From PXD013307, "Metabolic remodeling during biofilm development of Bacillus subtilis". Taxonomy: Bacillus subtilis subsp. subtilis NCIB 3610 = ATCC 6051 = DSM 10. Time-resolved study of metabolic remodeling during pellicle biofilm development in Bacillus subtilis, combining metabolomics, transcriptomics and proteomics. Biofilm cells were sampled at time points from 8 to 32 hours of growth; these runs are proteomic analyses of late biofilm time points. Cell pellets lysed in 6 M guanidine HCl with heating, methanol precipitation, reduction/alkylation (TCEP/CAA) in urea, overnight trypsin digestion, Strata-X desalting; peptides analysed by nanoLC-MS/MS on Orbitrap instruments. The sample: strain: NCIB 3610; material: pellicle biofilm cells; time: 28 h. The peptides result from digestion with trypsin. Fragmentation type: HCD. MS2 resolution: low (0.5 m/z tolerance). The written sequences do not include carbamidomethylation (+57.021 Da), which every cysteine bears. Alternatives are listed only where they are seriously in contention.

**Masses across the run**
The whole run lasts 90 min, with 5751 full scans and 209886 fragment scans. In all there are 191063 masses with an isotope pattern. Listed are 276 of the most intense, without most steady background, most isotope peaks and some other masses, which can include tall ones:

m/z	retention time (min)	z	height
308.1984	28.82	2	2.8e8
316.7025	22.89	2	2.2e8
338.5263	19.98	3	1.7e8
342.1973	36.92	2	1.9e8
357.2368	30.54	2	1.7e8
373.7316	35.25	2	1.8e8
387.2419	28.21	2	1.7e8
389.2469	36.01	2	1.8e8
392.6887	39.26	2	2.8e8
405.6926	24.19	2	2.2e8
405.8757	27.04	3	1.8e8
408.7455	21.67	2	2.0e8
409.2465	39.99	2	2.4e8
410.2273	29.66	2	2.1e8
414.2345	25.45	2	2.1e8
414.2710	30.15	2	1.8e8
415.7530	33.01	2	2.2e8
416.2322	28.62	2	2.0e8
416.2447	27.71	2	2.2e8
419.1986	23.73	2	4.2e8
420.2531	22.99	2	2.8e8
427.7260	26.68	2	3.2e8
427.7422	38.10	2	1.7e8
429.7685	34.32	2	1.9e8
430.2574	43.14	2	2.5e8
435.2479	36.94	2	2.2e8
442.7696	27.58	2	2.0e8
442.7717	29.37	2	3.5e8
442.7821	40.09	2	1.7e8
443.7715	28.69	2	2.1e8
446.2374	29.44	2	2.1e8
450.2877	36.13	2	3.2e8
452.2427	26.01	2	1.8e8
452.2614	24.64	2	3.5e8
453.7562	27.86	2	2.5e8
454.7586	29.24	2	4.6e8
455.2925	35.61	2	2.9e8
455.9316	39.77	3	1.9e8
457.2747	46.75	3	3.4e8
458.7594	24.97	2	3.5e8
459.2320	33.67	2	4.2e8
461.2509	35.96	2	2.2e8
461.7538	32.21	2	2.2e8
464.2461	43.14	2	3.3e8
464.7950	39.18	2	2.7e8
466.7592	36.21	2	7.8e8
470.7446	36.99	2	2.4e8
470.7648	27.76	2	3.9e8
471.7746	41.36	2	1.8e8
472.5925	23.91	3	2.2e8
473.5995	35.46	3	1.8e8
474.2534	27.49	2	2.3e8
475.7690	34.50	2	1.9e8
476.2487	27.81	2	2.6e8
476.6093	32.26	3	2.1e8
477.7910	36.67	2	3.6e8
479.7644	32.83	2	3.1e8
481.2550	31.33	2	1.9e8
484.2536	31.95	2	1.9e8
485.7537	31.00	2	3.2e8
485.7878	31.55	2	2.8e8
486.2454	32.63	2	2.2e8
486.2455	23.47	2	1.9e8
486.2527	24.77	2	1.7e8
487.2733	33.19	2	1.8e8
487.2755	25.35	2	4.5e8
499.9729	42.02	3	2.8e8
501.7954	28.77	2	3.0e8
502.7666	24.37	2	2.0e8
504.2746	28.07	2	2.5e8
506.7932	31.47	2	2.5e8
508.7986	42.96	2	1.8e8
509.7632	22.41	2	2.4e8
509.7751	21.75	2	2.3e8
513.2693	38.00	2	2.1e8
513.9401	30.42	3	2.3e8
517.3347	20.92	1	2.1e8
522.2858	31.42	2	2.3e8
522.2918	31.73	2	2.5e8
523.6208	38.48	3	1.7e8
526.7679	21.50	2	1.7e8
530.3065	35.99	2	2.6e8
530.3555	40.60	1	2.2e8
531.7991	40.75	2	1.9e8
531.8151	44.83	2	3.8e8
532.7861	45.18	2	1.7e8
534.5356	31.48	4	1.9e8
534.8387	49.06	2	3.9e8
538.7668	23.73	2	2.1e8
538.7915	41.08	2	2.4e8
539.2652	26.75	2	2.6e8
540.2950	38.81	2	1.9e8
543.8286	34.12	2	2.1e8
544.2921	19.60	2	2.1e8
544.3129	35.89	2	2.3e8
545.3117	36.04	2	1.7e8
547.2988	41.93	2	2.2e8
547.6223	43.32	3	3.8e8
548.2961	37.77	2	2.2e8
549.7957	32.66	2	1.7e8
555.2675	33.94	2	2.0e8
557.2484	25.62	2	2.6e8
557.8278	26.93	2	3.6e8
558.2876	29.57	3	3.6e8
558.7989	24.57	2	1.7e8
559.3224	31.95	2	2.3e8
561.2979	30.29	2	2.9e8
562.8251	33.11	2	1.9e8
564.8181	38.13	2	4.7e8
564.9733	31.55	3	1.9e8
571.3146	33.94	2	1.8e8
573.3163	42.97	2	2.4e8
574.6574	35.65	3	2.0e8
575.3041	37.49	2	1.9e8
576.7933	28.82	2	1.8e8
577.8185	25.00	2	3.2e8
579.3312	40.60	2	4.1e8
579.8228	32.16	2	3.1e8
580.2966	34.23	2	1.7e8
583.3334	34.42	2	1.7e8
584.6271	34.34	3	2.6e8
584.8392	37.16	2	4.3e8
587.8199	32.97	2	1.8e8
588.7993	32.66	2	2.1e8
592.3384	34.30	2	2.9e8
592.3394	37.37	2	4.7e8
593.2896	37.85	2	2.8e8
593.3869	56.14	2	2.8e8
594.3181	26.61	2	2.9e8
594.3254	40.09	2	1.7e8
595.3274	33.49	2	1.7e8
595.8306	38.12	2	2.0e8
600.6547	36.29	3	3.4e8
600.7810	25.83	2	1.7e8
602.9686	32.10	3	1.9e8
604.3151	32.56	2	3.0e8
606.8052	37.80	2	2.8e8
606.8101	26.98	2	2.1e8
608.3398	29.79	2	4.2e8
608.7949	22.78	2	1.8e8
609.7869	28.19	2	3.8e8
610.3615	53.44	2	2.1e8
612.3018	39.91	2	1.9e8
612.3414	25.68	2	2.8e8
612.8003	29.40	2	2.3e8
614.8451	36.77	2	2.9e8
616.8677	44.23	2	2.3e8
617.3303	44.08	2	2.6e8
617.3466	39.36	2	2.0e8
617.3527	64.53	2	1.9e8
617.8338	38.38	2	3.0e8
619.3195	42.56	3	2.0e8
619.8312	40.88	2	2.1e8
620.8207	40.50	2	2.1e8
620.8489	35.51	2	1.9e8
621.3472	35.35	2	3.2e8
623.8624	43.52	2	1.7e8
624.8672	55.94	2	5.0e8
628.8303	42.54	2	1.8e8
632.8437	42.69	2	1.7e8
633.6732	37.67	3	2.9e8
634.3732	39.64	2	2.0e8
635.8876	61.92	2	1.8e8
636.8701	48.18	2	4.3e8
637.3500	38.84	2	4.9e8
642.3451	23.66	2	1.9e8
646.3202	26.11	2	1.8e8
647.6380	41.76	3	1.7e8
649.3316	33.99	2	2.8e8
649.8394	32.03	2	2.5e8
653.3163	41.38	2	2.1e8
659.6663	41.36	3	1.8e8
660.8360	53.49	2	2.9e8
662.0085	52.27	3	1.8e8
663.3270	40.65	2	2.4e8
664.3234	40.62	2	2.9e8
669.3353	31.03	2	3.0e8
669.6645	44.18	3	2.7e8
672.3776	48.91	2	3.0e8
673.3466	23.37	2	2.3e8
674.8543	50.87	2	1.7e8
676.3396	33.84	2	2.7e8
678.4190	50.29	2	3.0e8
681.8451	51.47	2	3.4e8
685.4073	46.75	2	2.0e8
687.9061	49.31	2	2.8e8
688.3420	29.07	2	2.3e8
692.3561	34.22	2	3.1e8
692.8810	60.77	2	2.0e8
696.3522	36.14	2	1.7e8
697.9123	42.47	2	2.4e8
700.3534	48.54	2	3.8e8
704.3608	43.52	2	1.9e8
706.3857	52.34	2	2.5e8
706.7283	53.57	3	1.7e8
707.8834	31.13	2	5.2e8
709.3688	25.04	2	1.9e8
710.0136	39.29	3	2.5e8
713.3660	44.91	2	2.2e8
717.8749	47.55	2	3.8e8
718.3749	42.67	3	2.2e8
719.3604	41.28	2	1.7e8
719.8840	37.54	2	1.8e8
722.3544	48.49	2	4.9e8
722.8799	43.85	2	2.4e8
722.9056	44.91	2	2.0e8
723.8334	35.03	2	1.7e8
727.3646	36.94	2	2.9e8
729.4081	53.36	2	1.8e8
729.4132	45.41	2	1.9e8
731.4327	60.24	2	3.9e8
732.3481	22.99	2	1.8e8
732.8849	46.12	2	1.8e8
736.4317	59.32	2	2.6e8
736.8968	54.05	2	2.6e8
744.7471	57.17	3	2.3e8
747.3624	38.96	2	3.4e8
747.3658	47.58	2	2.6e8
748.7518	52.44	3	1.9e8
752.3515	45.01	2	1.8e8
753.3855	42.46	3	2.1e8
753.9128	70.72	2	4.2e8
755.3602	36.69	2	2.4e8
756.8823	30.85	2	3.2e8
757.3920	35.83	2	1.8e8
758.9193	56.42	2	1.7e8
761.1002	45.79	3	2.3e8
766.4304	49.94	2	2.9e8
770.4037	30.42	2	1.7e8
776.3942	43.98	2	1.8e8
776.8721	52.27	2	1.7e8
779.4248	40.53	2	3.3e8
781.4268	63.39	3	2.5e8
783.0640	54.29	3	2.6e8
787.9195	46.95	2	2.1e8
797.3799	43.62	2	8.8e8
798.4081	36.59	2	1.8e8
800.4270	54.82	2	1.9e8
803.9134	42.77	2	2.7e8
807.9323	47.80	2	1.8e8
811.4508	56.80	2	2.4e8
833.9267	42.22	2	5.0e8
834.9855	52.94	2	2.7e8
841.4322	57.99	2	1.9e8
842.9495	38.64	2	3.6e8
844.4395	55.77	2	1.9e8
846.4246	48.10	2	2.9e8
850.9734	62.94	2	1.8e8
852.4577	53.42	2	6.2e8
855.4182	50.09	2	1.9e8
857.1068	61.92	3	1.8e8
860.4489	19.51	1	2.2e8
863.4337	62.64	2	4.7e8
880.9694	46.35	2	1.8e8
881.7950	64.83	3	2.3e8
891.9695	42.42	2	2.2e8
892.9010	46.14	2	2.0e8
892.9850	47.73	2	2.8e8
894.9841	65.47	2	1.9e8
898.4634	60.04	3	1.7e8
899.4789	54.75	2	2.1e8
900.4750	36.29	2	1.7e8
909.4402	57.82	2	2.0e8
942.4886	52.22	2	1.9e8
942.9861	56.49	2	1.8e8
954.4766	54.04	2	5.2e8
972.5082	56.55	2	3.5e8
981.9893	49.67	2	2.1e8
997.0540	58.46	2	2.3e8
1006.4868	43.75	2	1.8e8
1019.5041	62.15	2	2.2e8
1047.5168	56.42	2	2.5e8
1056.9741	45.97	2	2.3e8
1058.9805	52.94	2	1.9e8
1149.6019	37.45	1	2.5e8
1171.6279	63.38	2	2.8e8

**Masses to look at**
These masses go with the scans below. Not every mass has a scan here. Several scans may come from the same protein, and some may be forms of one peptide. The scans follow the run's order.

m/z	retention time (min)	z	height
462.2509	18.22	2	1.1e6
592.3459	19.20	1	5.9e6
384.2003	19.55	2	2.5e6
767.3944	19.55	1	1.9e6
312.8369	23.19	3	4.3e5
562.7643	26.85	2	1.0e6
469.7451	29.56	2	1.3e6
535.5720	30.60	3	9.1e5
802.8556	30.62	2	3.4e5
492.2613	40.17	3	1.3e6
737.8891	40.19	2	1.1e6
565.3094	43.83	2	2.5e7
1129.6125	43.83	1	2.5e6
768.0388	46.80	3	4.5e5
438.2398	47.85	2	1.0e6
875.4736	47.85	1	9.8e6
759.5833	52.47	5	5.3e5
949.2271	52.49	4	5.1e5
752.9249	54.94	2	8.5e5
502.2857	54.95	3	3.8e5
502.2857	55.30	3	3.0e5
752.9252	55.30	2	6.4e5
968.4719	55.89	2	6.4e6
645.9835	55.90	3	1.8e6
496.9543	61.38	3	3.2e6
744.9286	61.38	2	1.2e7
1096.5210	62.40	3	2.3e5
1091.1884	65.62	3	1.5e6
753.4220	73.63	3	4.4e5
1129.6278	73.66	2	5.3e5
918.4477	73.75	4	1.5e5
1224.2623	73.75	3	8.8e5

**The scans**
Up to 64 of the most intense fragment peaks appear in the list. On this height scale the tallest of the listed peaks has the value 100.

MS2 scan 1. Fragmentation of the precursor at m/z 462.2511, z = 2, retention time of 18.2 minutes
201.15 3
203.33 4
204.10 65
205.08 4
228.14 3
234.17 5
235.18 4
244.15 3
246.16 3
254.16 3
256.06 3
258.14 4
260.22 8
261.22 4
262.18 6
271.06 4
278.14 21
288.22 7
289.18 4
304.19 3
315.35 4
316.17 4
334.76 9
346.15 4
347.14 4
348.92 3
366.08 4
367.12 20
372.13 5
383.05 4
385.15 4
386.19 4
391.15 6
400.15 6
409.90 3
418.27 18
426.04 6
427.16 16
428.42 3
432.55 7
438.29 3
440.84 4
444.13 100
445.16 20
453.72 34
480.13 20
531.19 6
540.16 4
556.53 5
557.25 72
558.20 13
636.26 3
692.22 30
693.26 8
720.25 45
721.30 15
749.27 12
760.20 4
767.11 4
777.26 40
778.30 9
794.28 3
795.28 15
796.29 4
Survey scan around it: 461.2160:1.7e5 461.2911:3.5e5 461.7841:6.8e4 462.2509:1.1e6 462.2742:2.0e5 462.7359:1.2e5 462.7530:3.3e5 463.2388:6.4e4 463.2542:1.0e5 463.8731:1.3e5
Proposed peptide: RTADLYGK
Confidence: 99%
Source protein: Homoserine kinase (thrB, P04948)
Peak identities:
204.10  y2
258.14  b2
367.12  y3
426.04  b4-H2O
427.16  b4-NH3
444.13  b4
445.16  b4 isotope
480.13  y4
540.16  b5-NH3
557.25  b5
558.20  b5 isotope
720.25  b6
721.30  b6 isotope
749.27  y7-H2O
760.20  b7-NH3
777.26  b7
778.30  b7 isotope

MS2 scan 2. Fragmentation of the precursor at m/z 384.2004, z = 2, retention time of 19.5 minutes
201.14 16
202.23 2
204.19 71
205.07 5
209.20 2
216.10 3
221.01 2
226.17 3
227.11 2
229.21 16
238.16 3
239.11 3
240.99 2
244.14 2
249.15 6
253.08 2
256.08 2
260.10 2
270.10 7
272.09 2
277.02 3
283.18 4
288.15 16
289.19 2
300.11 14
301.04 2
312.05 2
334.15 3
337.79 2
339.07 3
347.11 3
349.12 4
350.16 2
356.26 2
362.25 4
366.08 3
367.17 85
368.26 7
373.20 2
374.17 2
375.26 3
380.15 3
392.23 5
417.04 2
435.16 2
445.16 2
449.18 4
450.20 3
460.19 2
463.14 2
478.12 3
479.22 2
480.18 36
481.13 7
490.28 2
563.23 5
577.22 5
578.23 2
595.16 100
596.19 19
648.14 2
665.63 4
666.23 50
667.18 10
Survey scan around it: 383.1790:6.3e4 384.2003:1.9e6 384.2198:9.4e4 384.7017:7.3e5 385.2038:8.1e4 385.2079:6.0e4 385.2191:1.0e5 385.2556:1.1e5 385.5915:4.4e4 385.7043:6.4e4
Against scan 1, this peptide measures about 156.10 Da lighter. Recurring here: scan 1's y2, y3 and y4. Moved by the same mass: scan 1's b4 to 288.15 (b3 here).
Proposed peptide: TADLYGK
Confidence: 99%
Source protein: Homoserine kinase (thrB, P04948)
Peak identities:
204.19  y2
260.10  a3
270.10  b3-H2O
288.15  b3
349.12  y3-H2O
367.17  y3
368.26  y3 isotope
480.18  y4
481.13  y4 isotope
577.22  y5-H2O
595.16  y5
596.19  y5 isotope
666.23  y6
667.18  y6 isotope

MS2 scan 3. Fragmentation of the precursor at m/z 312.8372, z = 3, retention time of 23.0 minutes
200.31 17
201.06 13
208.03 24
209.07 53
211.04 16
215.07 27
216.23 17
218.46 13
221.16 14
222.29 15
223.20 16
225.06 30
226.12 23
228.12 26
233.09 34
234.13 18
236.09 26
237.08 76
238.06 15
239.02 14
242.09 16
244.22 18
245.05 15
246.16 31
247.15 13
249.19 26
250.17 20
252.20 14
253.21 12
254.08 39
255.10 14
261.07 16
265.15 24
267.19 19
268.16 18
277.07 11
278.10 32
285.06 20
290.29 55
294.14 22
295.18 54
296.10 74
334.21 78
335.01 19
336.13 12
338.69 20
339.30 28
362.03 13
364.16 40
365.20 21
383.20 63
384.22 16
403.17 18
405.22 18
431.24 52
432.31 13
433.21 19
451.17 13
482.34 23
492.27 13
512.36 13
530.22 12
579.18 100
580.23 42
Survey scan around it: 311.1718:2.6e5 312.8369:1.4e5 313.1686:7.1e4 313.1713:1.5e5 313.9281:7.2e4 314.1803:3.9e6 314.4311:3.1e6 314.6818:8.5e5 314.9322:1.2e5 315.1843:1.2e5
Proposed peptide: EMPPVHVK
Confidence: 65%
Source protein: Homoserine kinase (thrB, P04948), if the peptide is right
Peak identities:
228.12  b4^2 or y2-H2O
233.09  a2
246.16  y2
261.07  b2
278.10  b5^2
290.29  y5^2
338.69  y6^2
383.20  y3
384.22  y3 isotope
482.34  y4
579.18  y5
580.23  y5 isotope

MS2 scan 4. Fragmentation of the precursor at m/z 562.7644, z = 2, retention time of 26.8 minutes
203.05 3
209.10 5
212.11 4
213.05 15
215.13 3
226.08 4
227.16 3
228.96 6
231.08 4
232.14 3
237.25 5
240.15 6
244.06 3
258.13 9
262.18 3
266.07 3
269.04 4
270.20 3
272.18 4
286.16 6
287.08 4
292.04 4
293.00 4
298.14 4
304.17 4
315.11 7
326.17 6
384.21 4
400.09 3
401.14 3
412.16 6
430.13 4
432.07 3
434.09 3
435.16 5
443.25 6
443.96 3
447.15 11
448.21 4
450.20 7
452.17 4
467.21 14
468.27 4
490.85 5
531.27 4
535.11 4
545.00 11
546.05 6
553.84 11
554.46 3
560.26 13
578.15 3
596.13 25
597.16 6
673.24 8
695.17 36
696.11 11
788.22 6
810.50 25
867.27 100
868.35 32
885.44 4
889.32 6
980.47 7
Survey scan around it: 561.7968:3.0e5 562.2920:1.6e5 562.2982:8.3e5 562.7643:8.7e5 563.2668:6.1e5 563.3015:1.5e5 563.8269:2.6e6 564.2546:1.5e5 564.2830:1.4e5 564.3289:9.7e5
Proposed peptide: SGIGDVEYER
Confidence: 99%
Source protein: Corrinoid adenosyltransferase (yvqK, O34899)
Peak identities:
240.15  b3-H2O
258.13  b3
286.16  y2-H2O
304.17  y2
315.11  b4
412.16  b5-H2O
430.13  b5
450.20  y3-NH3
467.21  y3
468.27  y3 isotope
553.84  parent-H2O^2
596.13  y4
597.16  y4 isotope
695.17  y5
696.11  y5 isotope
810.50  y6
867.27  y7
868.35  y7 isotope
980.47  y8

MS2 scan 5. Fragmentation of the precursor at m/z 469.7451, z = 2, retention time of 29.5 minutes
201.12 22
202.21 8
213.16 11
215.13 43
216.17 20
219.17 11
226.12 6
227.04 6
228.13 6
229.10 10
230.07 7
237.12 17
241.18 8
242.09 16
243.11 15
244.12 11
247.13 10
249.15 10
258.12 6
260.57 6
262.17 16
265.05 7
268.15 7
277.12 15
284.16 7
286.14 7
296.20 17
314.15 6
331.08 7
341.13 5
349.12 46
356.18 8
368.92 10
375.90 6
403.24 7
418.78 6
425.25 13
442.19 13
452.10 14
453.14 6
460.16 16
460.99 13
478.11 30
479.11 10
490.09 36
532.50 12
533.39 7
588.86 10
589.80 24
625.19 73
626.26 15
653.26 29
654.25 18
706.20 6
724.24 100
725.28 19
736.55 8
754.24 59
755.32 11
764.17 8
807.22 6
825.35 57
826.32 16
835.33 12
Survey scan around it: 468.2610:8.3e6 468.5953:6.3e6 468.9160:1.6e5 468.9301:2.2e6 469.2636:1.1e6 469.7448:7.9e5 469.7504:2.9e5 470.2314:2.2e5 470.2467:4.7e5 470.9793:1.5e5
Proposed peptide: LTVFESDK
Confidence: 99%
Source protein: Homoserine kinase (thrB, P04948)
Peak identities:
215.13  b2
262.17  y2
286.14  a3
296.20  b3-H2O
314.15  b3
331.08  y3-H2O
349.12  y3
460.16  y4-H2O
478.11  y4
479.11  y4 isotope
625.19  y5
626.26  y5 isotope
706.20  y6-H2O
724.24  y6
725.28  y6 isotope
825.35  y7
826.32  y7 isotope

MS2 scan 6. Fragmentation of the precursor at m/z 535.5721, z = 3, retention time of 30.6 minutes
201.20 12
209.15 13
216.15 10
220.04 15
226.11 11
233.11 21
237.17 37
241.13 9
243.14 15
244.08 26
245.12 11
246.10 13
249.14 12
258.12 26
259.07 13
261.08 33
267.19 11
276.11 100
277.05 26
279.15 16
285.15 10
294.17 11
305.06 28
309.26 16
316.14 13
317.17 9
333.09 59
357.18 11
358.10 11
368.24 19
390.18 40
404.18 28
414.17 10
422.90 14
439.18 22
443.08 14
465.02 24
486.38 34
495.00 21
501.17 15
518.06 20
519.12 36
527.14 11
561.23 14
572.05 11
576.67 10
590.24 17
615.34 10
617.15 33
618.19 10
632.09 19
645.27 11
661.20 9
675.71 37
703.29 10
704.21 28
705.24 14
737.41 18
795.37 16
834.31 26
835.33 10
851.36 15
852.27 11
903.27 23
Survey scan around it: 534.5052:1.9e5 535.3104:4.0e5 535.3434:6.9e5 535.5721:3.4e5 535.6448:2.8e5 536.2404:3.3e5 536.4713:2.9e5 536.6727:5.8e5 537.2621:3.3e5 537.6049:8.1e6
Proposed peptide: MNELEHFSPEDTR
Confidence: 99%
Source protein: Uncharacterized protein YmaG (ymaG, O31793)
Peak identities:
246.10  b2
276.11  y2
495.00  y8^2 or b8^2
617.15  y5 or b5
704.21  y6
705.24  y6 isotope
737.41  y12^2
851.36  y7

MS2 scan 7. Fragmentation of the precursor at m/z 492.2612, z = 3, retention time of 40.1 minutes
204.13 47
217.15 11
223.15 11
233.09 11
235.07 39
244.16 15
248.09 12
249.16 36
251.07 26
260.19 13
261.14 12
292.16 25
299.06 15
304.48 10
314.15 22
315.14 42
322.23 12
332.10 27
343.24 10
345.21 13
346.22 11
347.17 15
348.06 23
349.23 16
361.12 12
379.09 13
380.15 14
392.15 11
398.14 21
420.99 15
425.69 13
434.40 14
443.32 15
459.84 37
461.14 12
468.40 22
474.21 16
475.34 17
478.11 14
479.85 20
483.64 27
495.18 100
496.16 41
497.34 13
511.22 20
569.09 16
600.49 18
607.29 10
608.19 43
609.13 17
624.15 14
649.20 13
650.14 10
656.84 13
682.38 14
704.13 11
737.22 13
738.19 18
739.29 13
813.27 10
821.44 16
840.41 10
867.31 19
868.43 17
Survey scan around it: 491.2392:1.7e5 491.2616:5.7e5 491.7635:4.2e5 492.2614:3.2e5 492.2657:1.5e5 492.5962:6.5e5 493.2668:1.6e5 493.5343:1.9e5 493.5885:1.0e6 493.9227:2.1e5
Proposed peptide: YPHLLNELYQGK
Confidence: 99%
Source protein: Immunity protein 70 of polymorphic toxin system (zpaN, S5DTL3)
Peak identities:
204.13  y2
233.09  a2
314.15  y3-H2O
315.14  y3-NH3
332.10  y3
398.14  b3
434.40  b7^2
478.11  y4-NH3
495.18  y4
496.16  y4 isotope
511.22  b4
608.19  y5
609.13  y5 isotope
737.22  y6
867.31  b7

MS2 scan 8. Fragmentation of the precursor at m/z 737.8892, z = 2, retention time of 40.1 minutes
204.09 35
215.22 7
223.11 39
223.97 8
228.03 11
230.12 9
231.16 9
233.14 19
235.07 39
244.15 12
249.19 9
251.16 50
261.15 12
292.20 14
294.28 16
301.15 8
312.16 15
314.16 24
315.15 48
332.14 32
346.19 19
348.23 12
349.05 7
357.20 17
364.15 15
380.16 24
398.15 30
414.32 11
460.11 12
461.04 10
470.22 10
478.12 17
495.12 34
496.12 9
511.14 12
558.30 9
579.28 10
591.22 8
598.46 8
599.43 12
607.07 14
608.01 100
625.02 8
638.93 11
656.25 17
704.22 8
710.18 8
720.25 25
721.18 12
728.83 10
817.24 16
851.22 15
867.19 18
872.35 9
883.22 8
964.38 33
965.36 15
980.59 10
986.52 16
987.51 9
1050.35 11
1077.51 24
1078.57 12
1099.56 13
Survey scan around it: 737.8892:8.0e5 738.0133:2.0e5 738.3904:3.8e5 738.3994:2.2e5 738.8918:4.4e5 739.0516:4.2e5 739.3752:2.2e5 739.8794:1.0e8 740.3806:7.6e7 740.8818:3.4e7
The same neutral mass as scan 7, in a different charge state and at about the same time. Shared peaks include that scan's b3, b4, b7, y2, y3 and y4.
Proposed peptide: YPHLLNELYQGK
Confidence: 99%
Source protein: Immunity protein 70 of polymorphic toxin system (zpaN, S5DTL3)
Peak identities:
204.09  y2
233.14  a2
261.15  b2
314.16  y3-H2O
332.14  y3
380.16  b3-H2O
398.15  b3
478.12  y4-NH3
495.12  y4
496.12  y4 isotope
511.14  b4
591.22  y5-NH3
608.01  y10^2 or y5
710.18  a6
720.25  b6-H2O or y6-NH3
728.83  parent-H2O^2
851.22  y7
867.19  b7
964.38  y8
965.36  y8 isotope
980.59  b8
1077.51  y9
1078.57  y9 isotope

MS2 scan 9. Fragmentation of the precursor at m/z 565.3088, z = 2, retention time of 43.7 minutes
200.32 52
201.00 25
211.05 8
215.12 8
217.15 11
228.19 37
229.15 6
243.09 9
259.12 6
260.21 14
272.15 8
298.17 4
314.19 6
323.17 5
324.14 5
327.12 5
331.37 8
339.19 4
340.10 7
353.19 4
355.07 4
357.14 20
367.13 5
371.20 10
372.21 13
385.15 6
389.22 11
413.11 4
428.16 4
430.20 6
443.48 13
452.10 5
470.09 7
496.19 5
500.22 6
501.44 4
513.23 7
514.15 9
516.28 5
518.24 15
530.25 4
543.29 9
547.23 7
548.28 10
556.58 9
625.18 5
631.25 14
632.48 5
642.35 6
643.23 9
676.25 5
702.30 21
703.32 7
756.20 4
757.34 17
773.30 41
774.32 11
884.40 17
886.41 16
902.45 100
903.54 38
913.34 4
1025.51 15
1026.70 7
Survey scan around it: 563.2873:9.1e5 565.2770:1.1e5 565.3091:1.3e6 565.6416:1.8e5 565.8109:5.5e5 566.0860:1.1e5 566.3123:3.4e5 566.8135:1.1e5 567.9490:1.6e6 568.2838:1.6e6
Proposed peptide: NIEAALEELK
Confidence: 99%
Source protein: Immunity protein 70 of polymorphic toxin system (zpaN, S5DTL3)
Peak identities:
211.05  b2-NH3
228.19  b2
243.09  y2-NH3
260.21  y2
339.19  b3-H2O
340.10  b3-NH3
357.14  b3
371.20  y3-H2O
372.21  y3-NH3
389.22  y3
428.16  b4
500.22  y4-H2O
518.24  y4
556.58  parent-H2O^2
631.25  y5
702.30  y6
703.32  y6 isotope
773.30  y7
774.32  y7 isotope
884.40  y8-H2O
902.45  y8
903.54  y8 isotope

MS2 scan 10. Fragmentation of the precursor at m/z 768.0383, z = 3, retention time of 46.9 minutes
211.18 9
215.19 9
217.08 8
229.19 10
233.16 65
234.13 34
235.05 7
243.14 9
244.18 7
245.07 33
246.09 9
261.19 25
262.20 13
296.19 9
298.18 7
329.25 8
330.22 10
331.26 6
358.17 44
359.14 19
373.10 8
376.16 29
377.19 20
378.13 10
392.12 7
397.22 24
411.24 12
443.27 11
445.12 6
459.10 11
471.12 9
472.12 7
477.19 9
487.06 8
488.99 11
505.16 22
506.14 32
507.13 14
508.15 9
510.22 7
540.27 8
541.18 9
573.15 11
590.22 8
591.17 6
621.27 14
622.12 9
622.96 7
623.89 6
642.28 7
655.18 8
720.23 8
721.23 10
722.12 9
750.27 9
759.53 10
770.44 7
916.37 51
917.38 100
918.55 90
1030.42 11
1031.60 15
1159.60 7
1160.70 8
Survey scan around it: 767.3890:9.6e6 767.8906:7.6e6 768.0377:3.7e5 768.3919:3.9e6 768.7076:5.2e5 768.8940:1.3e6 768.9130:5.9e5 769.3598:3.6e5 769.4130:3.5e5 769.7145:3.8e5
Proposed peptide: unidentified

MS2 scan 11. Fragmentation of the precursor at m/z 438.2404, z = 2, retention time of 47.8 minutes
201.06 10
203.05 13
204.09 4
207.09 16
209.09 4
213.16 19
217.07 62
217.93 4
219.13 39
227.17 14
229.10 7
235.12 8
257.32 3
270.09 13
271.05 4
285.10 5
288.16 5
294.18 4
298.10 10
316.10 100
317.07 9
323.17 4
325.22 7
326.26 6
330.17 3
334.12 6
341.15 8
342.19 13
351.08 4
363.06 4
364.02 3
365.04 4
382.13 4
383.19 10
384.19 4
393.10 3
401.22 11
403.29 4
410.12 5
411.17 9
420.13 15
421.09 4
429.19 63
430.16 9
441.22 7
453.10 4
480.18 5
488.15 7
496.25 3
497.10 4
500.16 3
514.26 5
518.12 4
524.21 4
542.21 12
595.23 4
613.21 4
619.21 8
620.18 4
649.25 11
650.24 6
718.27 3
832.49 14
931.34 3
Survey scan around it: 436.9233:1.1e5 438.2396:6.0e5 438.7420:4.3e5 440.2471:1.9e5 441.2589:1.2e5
Proposed peptide: SEVLIDSI
Confidence: 98%
Source protein: Immunity protein 70 of polymorphic toxin system (zpaN, S5DTL3)
Peak identities:
201.06  y2-H2O
217.07  b2
219.13  y2
288.16  a3
298.10  b3-H2O
316.10  b3
334.12  y3
401.22  a4
411.17  b4-H2O
514.26  a5
524.21  b5-H2O
542.21  b5

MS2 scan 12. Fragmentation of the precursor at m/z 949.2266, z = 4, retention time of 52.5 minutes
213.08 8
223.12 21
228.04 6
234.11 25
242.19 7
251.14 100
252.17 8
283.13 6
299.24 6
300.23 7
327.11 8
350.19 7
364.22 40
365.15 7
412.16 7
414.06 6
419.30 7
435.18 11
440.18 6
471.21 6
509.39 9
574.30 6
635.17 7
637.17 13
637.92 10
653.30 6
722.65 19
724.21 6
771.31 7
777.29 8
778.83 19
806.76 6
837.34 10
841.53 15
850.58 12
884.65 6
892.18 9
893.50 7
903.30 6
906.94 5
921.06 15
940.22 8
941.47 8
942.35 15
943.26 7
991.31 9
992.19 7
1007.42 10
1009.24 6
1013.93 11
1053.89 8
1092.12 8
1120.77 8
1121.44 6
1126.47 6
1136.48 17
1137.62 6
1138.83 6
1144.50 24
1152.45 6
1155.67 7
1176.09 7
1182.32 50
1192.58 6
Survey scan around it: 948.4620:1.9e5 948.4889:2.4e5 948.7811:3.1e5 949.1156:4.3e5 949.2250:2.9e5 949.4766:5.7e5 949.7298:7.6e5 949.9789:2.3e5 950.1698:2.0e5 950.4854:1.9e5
Proposed peptide: LHLASLEEGHPDNAGASLVGGLVIGLHEDDETQMIR
Confidence: 99%
Source protein: Homoserine kinase (thrB, P04948)
Peak identities:
223.12  a2
234.11  b2-NH3
251.14  b2
364.22  b3
365.15  b3 isotope
419.30  y3
435.18  b4
637.17  y10^2
777.29  y6
841.53  b17-H2O^2 or b26^3
850.58  b17^2
893.50  b8
906.94  b18^2
991.31  y18^2
1007.42  y8
1013.93  b21^2
1120.77  y32^3
1136.48  y9
1137.62  y9 isotope
1144.50  y33^3
1155.67  y22^2
1176.09  b24^2
1182.32  y34^3 or y23-H2O^2

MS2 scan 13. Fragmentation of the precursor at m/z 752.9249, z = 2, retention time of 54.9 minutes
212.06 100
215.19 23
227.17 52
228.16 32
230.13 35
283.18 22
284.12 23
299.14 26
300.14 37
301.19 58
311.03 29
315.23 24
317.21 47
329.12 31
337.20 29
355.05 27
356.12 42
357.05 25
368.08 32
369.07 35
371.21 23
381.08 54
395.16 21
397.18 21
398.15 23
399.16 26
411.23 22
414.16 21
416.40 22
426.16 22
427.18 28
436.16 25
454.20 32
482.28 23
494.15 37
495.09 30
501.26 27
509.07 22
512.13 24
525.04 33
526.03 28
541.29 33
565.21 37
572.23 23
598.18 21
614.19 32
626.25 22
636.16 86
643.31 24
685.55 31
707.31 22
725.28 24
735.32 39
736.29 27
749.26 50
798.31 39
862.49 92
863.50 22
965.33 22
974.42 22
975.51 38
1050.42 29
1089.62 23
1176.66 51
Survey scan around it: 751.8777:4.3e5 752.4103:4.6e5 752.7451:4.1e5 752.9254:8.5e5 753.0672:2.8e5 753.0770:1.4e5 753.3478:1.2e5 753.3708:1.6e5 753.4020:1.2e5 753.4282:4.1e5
Proposed peptide: ASAVSNILIAAIM(ox)SK
Confidence: 99%
Source protein: Homoserine kinase (thrB, P04948)
Peak identities:
212.06  b3-H2O
230.13  b3
311.03  b4-H2O
329.12  b4
381.08  y3
398.15  b5-H2O
494.15  y4
512.13  b6-H2O
565.21  y5
626.25  b7-NH3
636.16  y6
643.31  b7
749.26  y7
862.49  y8
863.50  y8 isotope
975.51  y9
1089.62  y10
1176.66  y11

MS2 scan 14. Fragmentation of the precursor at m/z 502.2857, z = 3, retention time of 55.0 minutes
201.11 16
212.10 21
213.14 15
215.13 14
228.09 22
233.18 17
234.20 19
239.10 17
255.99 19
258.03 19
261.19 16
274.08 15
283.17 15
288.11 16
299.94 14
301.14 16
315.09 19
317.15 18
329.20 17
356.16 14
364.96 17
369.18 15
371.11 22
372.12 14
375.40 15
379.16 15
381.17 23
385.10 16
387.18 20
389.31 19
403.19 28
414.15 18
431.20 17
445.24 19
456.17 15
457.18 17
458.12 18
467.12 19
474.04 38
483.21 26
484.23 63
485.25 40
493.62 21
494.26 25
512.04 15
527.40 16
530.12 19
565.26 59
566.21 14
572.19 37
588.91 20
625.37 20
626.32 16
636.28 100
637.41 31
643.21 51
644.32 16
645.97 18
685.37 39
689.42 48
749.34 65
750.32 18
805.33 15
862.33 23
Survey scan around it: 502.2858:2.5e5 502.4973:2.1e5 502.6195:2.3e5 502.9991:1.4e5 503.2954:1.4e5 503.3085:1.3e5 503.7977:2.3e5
The same neutral mass as scan 13, at another charge and at about the same time. Recurring here: scan 13's b4, b7, y3, y4, y5, y6 and y7.
Proposed peptide: ASAVSNILIAAIM(ox)SK
Confidence: 99%
Source protein: Homoserine kinase (thrB, P04948)
Peak identities:
212.10  b3-H2O
234.20  y2
301.14  a4
329.20  b4
375.40  y7^2
381.17  y3
494.26  y4
530.12  b6
565.26  y5
566.21  y5 isotope
588.91  y11^2
636.28  y6
637.41  y6 isotope
643.21  b7
644.32  b7 isotope
749.34  y7
750.32  y7 isotope

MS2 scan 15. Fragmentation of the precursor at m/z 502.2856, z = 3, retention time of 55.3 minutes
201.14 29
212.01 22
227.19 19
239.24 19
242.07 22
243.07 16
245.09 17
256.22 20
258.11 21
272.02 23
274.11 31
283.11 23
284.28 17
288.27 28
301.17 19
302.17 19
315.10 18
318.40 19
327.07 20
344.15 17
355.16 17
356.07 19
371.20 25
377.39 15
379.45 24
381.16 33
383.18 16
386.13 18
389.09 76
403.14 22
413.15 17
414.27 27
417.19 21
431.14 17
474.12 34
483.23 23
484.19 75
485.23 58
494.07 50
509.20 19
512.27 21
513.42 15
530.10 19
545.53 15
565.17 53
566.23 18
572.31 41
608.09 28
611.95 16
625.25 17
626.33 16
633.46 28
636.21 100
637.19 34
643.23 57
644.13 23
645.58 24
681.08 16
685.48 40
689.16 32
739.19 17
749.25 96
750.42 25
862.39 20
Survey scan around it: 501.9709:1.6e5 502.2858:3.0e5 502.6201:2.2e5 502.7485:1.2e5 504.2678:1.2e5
Same neutral mass as scan 13, at another charge and at about the same time. Recurring here: that scan's b7, y3, y4, y5, y6, y7 and y8.
Proposed peptide: ASAVSNILIAAIM(ox)SK
Confidence: 99%
Source protein: Homoserine kinase (thrB, P04948)
Peak identities:
212.01  b3-H2O
381.16  y3
494.07  y4
530.10  b6
565.17  y5
566.23  y5 isotope
625.25  b7-H2O
636.21  y6
637.19  y6 isotope
643.23  b7
644.13  b7 isotope
749.25  y7
750.42  y7 isotope
862.39  y8

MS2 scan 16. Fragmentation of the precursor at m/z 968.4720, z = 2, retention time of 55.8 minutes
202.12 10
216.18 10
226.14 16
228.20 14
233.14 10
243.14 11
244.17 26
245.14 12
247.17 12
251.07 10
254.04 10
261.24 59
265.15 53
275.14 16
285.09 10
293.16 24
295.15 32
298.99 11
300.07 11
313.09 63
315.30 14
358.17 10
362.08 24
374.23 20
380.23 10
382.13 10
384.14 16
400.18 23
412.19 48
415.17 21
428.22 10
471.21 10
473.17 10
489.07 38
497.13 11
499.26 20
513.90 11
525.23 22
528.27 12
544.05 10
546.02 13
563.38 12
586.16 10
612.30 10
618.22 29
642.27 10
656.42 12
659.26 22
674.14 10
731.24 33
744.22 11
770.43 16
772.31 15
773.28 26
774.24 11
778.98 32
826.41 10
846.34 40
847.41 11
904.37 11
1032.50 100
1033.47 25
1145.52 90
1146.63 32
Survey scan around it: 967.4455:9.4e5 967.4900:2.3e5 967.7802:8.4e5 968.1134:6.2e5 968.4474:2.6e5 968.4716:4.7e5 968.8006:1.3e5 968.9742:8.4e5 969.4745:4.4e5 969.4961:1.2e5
Proposed peptide: EYSPSQVIWDIEDINK
Confidence: 99%
Source protein: Immunity protein 70 of polymorphic toxin system (zpaN, S5DTL3)
Peak identities:
243.14  y2-H2O
244.17  y2-NH3
261.24  y2
265.15  a2
275.14  b2-H2O
293.16  b2
362.08  b3-H2O
374.23  y3
380.23  b3
471.21  y4-H2O
489.07  y4
546.02  b5-H2O
618.22  y5
674.14  b6-H2O
731.24  y6
773.28  b7-H2O
778.98  y13^2
846.34  y7
847.41  y7 isotope
904.37  b8
1032.50  y8
1033.47  y8 isotope
1145.52  y9
1146.63  y9 isotope

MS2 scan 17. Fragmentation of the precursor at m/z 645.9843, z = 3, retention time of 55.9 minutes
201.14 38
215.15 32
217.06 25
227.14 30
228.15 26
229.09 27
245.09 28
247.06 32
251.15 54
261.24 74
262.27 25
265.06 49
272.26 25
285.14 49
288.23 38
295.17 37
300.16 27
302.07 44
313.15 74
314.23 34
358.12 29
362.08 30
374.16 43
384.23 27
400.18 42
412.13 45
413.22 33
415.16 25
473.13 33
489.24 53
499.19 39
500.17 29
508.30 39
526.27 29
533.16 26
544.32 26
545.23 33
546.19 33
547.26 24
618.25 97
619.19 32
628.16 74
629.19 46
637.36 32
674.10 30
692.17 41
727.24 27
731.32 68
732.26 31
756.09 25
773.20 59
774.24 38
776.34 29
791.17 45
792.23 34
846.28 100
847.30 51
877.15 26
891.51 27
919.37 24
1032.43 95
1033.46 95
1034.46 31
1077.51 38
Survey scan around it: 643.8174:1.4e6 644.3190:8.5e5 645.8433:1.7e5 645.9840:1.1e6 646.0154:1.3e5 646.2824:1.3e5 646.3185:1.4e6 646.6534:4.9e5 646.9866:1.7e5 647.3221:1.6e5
Same neutral mass as scan 16, in a different charge state and at about the same time. Recurring here: that scan's y3, y4, y5, y6, y7 and y8.
Proposed peptide: EYSPSQVIWDIEDINK
Confidence: 99%
Source protein: Immunity protein 70 of polymorphic toxin system (zpaN, S5DTL3)
Peak identities:
245.09  y4^2
265.06  a2
362.08  b3-H2O
374.16  y3
489.24  y4
546.19  b9^2 or b5-H2O
618.25  y5
619.19  y5 isotope
692.17  b6
731.32  y6
732.26  y6 isotope
846.28  y7
847.30  y7 isotope
1032.43  y8

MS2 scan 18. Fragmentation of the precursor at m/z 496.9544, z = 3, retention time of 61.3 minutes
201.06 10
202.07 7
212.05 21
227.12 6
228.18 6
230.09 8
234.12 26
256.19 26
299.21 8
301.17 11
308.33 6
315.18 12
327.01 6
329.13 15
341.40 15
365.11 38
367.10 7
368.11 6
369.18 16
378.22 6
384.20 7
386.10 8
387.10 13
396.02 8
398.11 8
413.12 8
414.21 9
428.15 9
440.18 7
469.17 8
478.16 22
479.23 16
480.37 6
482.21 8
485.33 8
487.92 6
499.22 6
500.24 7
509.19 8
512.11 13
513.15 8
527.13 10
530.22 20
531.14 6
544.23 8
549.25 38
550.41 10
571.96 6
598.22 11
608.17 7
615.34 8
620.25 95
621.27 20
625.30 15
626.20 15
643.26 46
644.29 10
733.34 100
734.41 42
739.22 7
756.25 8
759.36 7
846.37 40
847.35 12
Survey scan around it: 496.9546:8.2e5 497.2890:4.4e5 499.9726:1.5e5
Compared with scan 15, this peptide measures about 15.99 Da lighter. The peaks in common include that scan's b6 and b7. Shifted by that mass: scan 15's y3 to 365.11, y4 to 478.16, y5 to 549.25, y6 to 620.25, y7 to 733.34.
Proposed peptide: ASAVSNILIAAIMSK
Confidence: 99%
Source protein: Homoserine kinase (thrB, P04948)
Peak identities:
212.05  b3-H2O
230.09  b3
234.12  y2
329.13  b4
365.11  y3
367.10  y7^2
398.11  b5-H2O
478.16  y4
530.22  b6
549.25  y5
550.41  y5 isotope
620.25  y6
621.27  y6 isotope
625.30  b7-H2O
643.26  b7
644.29  b7 isotope
733.34  y7
734.41  y7 isotope
846.37  y8
847.35  y8 isotope

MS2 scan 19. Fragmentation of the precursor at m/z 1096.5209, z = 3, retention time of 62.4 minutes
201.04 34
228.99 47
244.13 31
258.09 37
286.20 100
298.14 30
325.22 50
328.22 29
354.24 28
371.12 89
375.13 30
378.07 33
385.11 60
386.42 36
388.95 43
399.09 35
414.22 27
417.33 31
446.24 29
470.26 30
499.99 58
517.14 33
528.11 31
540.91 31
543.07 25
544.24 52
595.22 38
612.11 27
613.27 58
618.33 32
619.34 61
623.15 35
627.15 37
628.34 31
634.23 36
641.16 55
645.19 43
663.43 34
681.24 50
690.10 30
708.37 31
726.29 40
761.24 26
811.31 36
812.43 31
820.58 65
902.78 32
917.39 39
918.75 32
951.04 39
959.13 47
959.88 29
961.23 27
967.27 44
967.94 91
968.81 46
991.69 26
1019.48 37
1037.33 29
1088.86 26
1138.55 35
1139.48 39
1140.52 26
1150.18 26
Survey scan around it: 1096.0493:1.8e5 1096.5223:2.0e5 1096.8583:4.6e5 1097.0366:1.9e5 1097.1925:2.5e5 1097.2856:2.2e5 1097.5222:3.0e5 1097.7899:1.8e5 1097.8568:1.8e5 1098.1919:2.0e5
Proposed peptide: MNEADM(ox)LFSVTVPGSTANLGPGFDSVGMALSR
Confidence: 85%
Source protein: Homoserine kinase (thrB, P04948)
Peak identities:
375.13  y3 or b3
446.24  y4 or b4
543.07  b5-H2O
634.23  y6
708.37  b6
761.24  y15^2
820.58  y8
967.94  y20^2
1037.33  b9-H2O
1139.48  y11
1140.52  y11 isotope

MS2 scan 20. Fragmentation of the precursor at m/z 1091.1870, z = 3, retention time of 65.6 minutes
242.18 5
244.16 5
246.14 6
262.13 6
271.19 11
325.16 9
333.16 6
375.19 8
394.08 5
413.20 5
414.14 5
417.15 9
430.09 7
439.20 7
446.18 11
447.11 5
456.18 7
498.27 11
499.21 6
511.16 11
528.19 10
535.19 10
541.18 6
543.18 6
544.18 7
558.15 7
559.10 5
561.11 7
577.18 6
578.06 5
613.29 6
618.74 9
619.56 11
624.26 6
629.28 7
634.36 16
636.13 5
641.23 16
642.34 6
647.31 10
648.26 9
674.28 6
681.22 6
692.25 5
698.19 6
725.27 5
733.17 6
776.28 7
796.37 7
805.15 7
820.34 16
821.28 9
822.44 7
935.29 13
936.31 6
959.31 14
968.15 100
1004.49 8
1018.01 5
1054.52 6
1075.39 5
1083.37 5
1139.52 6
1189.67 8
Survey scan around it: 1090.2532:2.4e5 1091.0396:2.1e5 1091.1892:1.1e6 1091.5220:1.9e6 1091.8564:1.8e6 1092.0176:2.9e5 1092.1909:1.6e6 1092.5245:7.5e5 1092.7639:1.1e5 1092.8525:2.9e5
Against scan 19, the neutral mass is about 16.00 Da lighter. Recurring here: that scan's y6, y8 and y11. Moved by the same mass: that scan's b6 to 692.25.
Proposed peptide: MNEADMLFSVTVPGSTANLGPGFDSVGMALSR
Confidence: 98%
Source protein: Homoserine kinase (thrB, P04948)
Peak identities:
244.16  y2-H2O
246.14  b2
262.13  y2
375.19  y3 or b3
446.18  y4 or b4
543.18  b5-H2O
544.18  b5-NH3
561.11  b5
577.18  y5
618.74  y12^2
634.36  y6
647.31  y13^2
674.28  b6-H2O
692.25  b6
796.37  y16^2
805.15  b7
820.34  y8
821.28  y8 isotope
935.29  y9 or b8-NH3
1139.52  y11

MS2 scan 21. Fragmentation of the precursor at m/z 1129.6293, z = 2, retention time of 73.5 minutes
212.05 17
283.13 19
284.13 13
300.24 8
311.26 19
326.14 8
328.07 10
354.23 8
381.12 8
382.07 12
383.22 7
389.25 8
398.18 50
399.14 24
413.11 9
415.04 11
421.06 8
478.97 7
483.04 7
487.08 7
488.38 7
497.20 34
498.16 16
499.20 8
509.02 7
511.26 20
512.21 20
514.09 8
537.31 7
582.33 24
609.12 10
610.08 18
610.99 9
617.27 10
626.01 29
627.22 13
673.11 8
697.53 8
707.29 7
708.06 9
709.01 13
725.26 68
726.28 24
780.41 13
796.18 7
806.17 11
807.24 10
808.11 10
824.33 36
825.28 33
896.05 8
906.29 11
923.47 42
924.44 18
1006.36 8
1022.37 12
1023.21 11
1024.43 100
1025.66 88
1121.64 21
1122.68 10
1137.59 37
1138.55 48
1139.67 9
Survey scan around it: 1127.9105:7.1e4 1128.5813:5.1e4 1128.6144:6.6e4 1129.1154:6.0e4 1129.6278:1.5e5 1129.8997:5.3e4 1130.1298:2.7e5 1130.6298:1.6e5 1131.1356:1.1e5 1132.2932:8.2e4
Proposed peptide: VPNADIDVVVVIPFYEVLTR
Confidence: 99%
Source protein: Homoserine kinase (thrB, P04948)
Peak identities:
283.13  a3
311.26  b3
354.23  a4
382.07  b4
389.25  y3
488.38  y4
497.20  b5
582.33  a6
610.08  b6 or y10-H2O^2
617.27  y5
707.29  b7-H2O
725.26  b7
726.28  b7 isotope
780.41  y6
806.17  b8-H2O
824.33  b8
906.29  b9-NH3
923.47  b9
924.44  b9 isotope
1006.36  y8-H2O
1022.37  b10
1024.43  y8
1121.64  b11
1122.68  b11 isotope
1137.59  y9

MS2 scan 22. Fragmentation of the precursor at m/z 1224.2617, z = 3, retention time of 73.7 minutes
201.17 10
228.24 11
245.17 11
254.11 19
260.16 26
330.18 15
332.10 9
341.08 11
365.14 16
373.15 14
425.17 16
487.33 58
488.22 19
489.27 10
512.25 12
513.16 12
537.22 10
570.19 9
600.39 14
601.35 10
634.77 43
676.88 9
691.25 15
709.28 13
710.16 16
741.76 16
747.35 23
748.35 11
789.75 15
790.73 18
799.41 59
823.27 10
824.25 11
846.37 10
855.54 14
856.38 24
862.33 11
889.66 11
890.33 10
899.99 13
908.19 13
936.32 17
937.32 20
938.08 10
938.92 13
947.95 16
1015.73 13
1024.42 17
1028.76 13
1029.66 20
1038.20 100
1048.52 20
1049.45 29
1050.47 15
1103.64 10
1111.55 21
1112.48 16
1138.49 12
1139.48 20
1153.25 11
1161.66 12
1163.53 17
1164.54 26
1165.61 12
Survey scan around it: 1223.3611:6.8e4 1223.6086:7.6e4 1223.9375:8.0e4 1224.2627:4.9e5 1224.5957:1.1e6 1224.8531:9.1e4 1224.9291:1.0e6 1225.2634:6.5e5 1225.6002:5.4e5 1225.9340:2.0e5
Proposed peptide: RPPWGDNISDEITDLSNYFVTSDGEDFINLLK
Confidence: 99%
Source protein: Immunity protein 70 of polymorphic toxin system (zpaN, S5DTL3)
Peak identities:
254.11  b2
260.16  y2
373.15  y3
487.33  y4
488.22  y4 isotope
512.25  b9^2
537.22  b4
600.39  y5
634.77  b11^2
691.25  b6-H2O or b12^2
709.28  b6
747.35  y6
748.35  y6 isotope
823.27  b7
855.54  b15^2
862.33  y7
1038.20  y18^2
1048.52  y9
1138.49  b10
1163.53  y10

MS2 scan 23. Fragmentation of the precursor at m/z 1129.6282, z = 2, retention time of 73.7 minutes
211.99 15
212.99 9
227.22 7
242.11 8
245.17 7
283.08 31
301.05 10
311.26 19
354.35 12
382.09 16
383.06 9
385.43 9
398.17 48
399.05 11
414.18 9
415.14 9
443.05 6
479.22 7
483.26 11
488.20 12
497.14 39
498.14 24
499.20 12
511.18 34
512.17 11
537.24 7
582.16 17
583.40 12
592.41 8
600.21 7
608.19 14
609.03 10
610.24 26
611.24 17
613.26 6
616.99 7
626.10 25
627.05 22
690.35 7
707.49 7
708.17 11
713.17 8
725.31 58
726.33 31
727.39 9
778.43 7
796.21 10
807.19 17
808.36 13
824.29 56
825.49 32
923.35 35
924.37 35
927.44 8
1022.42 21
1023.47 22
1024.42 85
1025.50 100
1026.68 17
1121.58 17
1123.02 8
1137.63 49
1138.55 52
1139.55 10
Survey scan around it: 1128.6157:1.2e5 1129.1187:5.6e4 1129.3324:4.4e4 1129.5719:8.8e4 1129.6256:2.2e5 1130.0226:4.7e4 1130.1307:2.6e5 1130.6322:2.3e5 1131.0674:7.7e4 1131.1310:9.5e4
Same precursor as scan 21 and at about the same time. Recurring here: scan 21's b7, b8, b9, b10, b11, y4, y8 and y9.
Proposed peptide: VPNADIDVVVVIPFYEVLTR
Confidence: 99%
Source protein: Homoserine kinase (thrB, P04948)
Peak identities:
283.08  a3
382.09  b4
479.22  b5-H2O
488.20  y4
497.14  b5
582.16  a6
600.21  y5-NH3
610.24  b6
708.17  b7-NH3
725.31  b7
726.33  b7 isotope
824.29  b8
825.49  b8 isotope
923.35  b9
927.44  y7
1022.42  b10
1024.42  y8
1121.58  b11
1137.63  y9

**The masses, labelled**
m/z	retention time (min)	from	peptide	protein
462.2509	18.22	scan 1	RTADLYGK	thrB
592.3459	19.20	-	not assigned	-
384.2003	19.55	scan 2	TADLYGK	thrB
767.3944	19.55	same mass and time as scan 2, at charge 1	TADLYGK	thrB
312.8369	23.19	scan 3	EMPPVHVK (uncertain)	thrB, if the peptide is right
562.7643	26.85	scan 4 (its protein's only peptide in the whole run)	SGIGDVEYER	yvqK (rests on one peptide)
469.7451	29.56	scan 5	LTVFESDK	thrB
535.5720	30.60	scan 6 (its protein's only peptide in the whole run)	MNELEHFSPEDTR	ymaG (rests on one peptide)
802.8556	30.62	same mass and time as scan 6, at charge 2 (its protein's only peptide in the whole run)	MNELEHFSPEDTR	ymaG (rests on one peptide)
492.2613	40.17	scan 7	YPHLLNELYQGK	zpaN
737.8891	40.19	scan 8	YPHLLNELYQGK	zpaN
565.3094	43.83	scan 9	NIEAALEELK	zpaN
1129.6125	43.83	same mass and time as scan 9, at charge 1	NIEAALEELK	zpaN
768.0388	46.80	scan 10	not assigned	-
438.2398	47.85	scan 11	SEVLIDSI	zpaN
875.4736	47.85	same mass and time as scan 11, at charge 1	SEVLIDSI	zpaN
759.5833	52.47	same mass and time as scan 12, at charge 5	LHLASLEEGHPDNAGASLVGGLVIGLHEDDETQMIR	thrB
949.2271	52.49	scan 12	LHLASLEEGHPDNAGASLVGGLVIGLHEDDETQMIR	thrB
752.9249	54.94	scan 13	ASAVSNILIAAIM(ox)SK	thrB
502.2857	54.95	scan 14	ASAVSNILIAAIM(ox)SK	thrB
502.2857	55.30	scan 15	ASAVSNILIAAIM(ox)SK	thrB
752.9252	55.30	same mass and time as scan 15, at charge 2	ASAVSNILIAAIM(ox)SK	thrB
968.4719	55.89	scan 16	EYSPSQVIWDIEDINK	zpaN
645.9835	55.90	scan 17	EYSPSQVIWDIEDINK	zpaN
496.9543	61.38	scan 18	ASAVSNILIAAIMSK	thrB
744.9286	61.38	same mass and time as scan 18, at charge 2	ASAVSNILIAAIMSK	thrB
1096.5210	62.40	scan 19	MNEADM(ox)LFSVTVPGSTANLGPGFDSVGMALSR	thrB
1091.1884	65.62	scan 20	MNEADMLFSVTVPGSTANLGPGFDSVGMALSR	thrB
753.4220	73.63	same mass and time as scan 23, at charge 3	VPNADIDVVVVIPFYEVLTR	thrB
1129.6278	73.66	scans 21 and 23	VPNADIDVVVVIPFYEVLTR	thrB
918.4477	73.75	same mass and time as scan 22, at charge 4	RPPWGDNISDEITDLSNYFVTSDGEDFINLLK	zpaN
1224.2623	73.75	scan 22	RPPWGDNISDEITDLSNYFVTSDGEDFINLLK	zpaN

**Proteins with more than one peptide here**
- Scans 1, 2, 5, 12, 13, 14, 15, 18, 19, 20, 21 and 23: 7 peptides of Homoserine kinase (thrB, P04948). These scans cover residues 1-32, 36-43, 70-77, 124-179 and 197-211 of its 309 residues. Scan 3 may belong here too.
- Scans 7, 8, 9, 11, 16, 17 and 22: 5 peptides of Immunity protein 70 of polymorphic toxin system (zpaN, S5DTL3). These scans cover residues 40-51, 56-65, 73-120 and 131-138 of its 138 residues.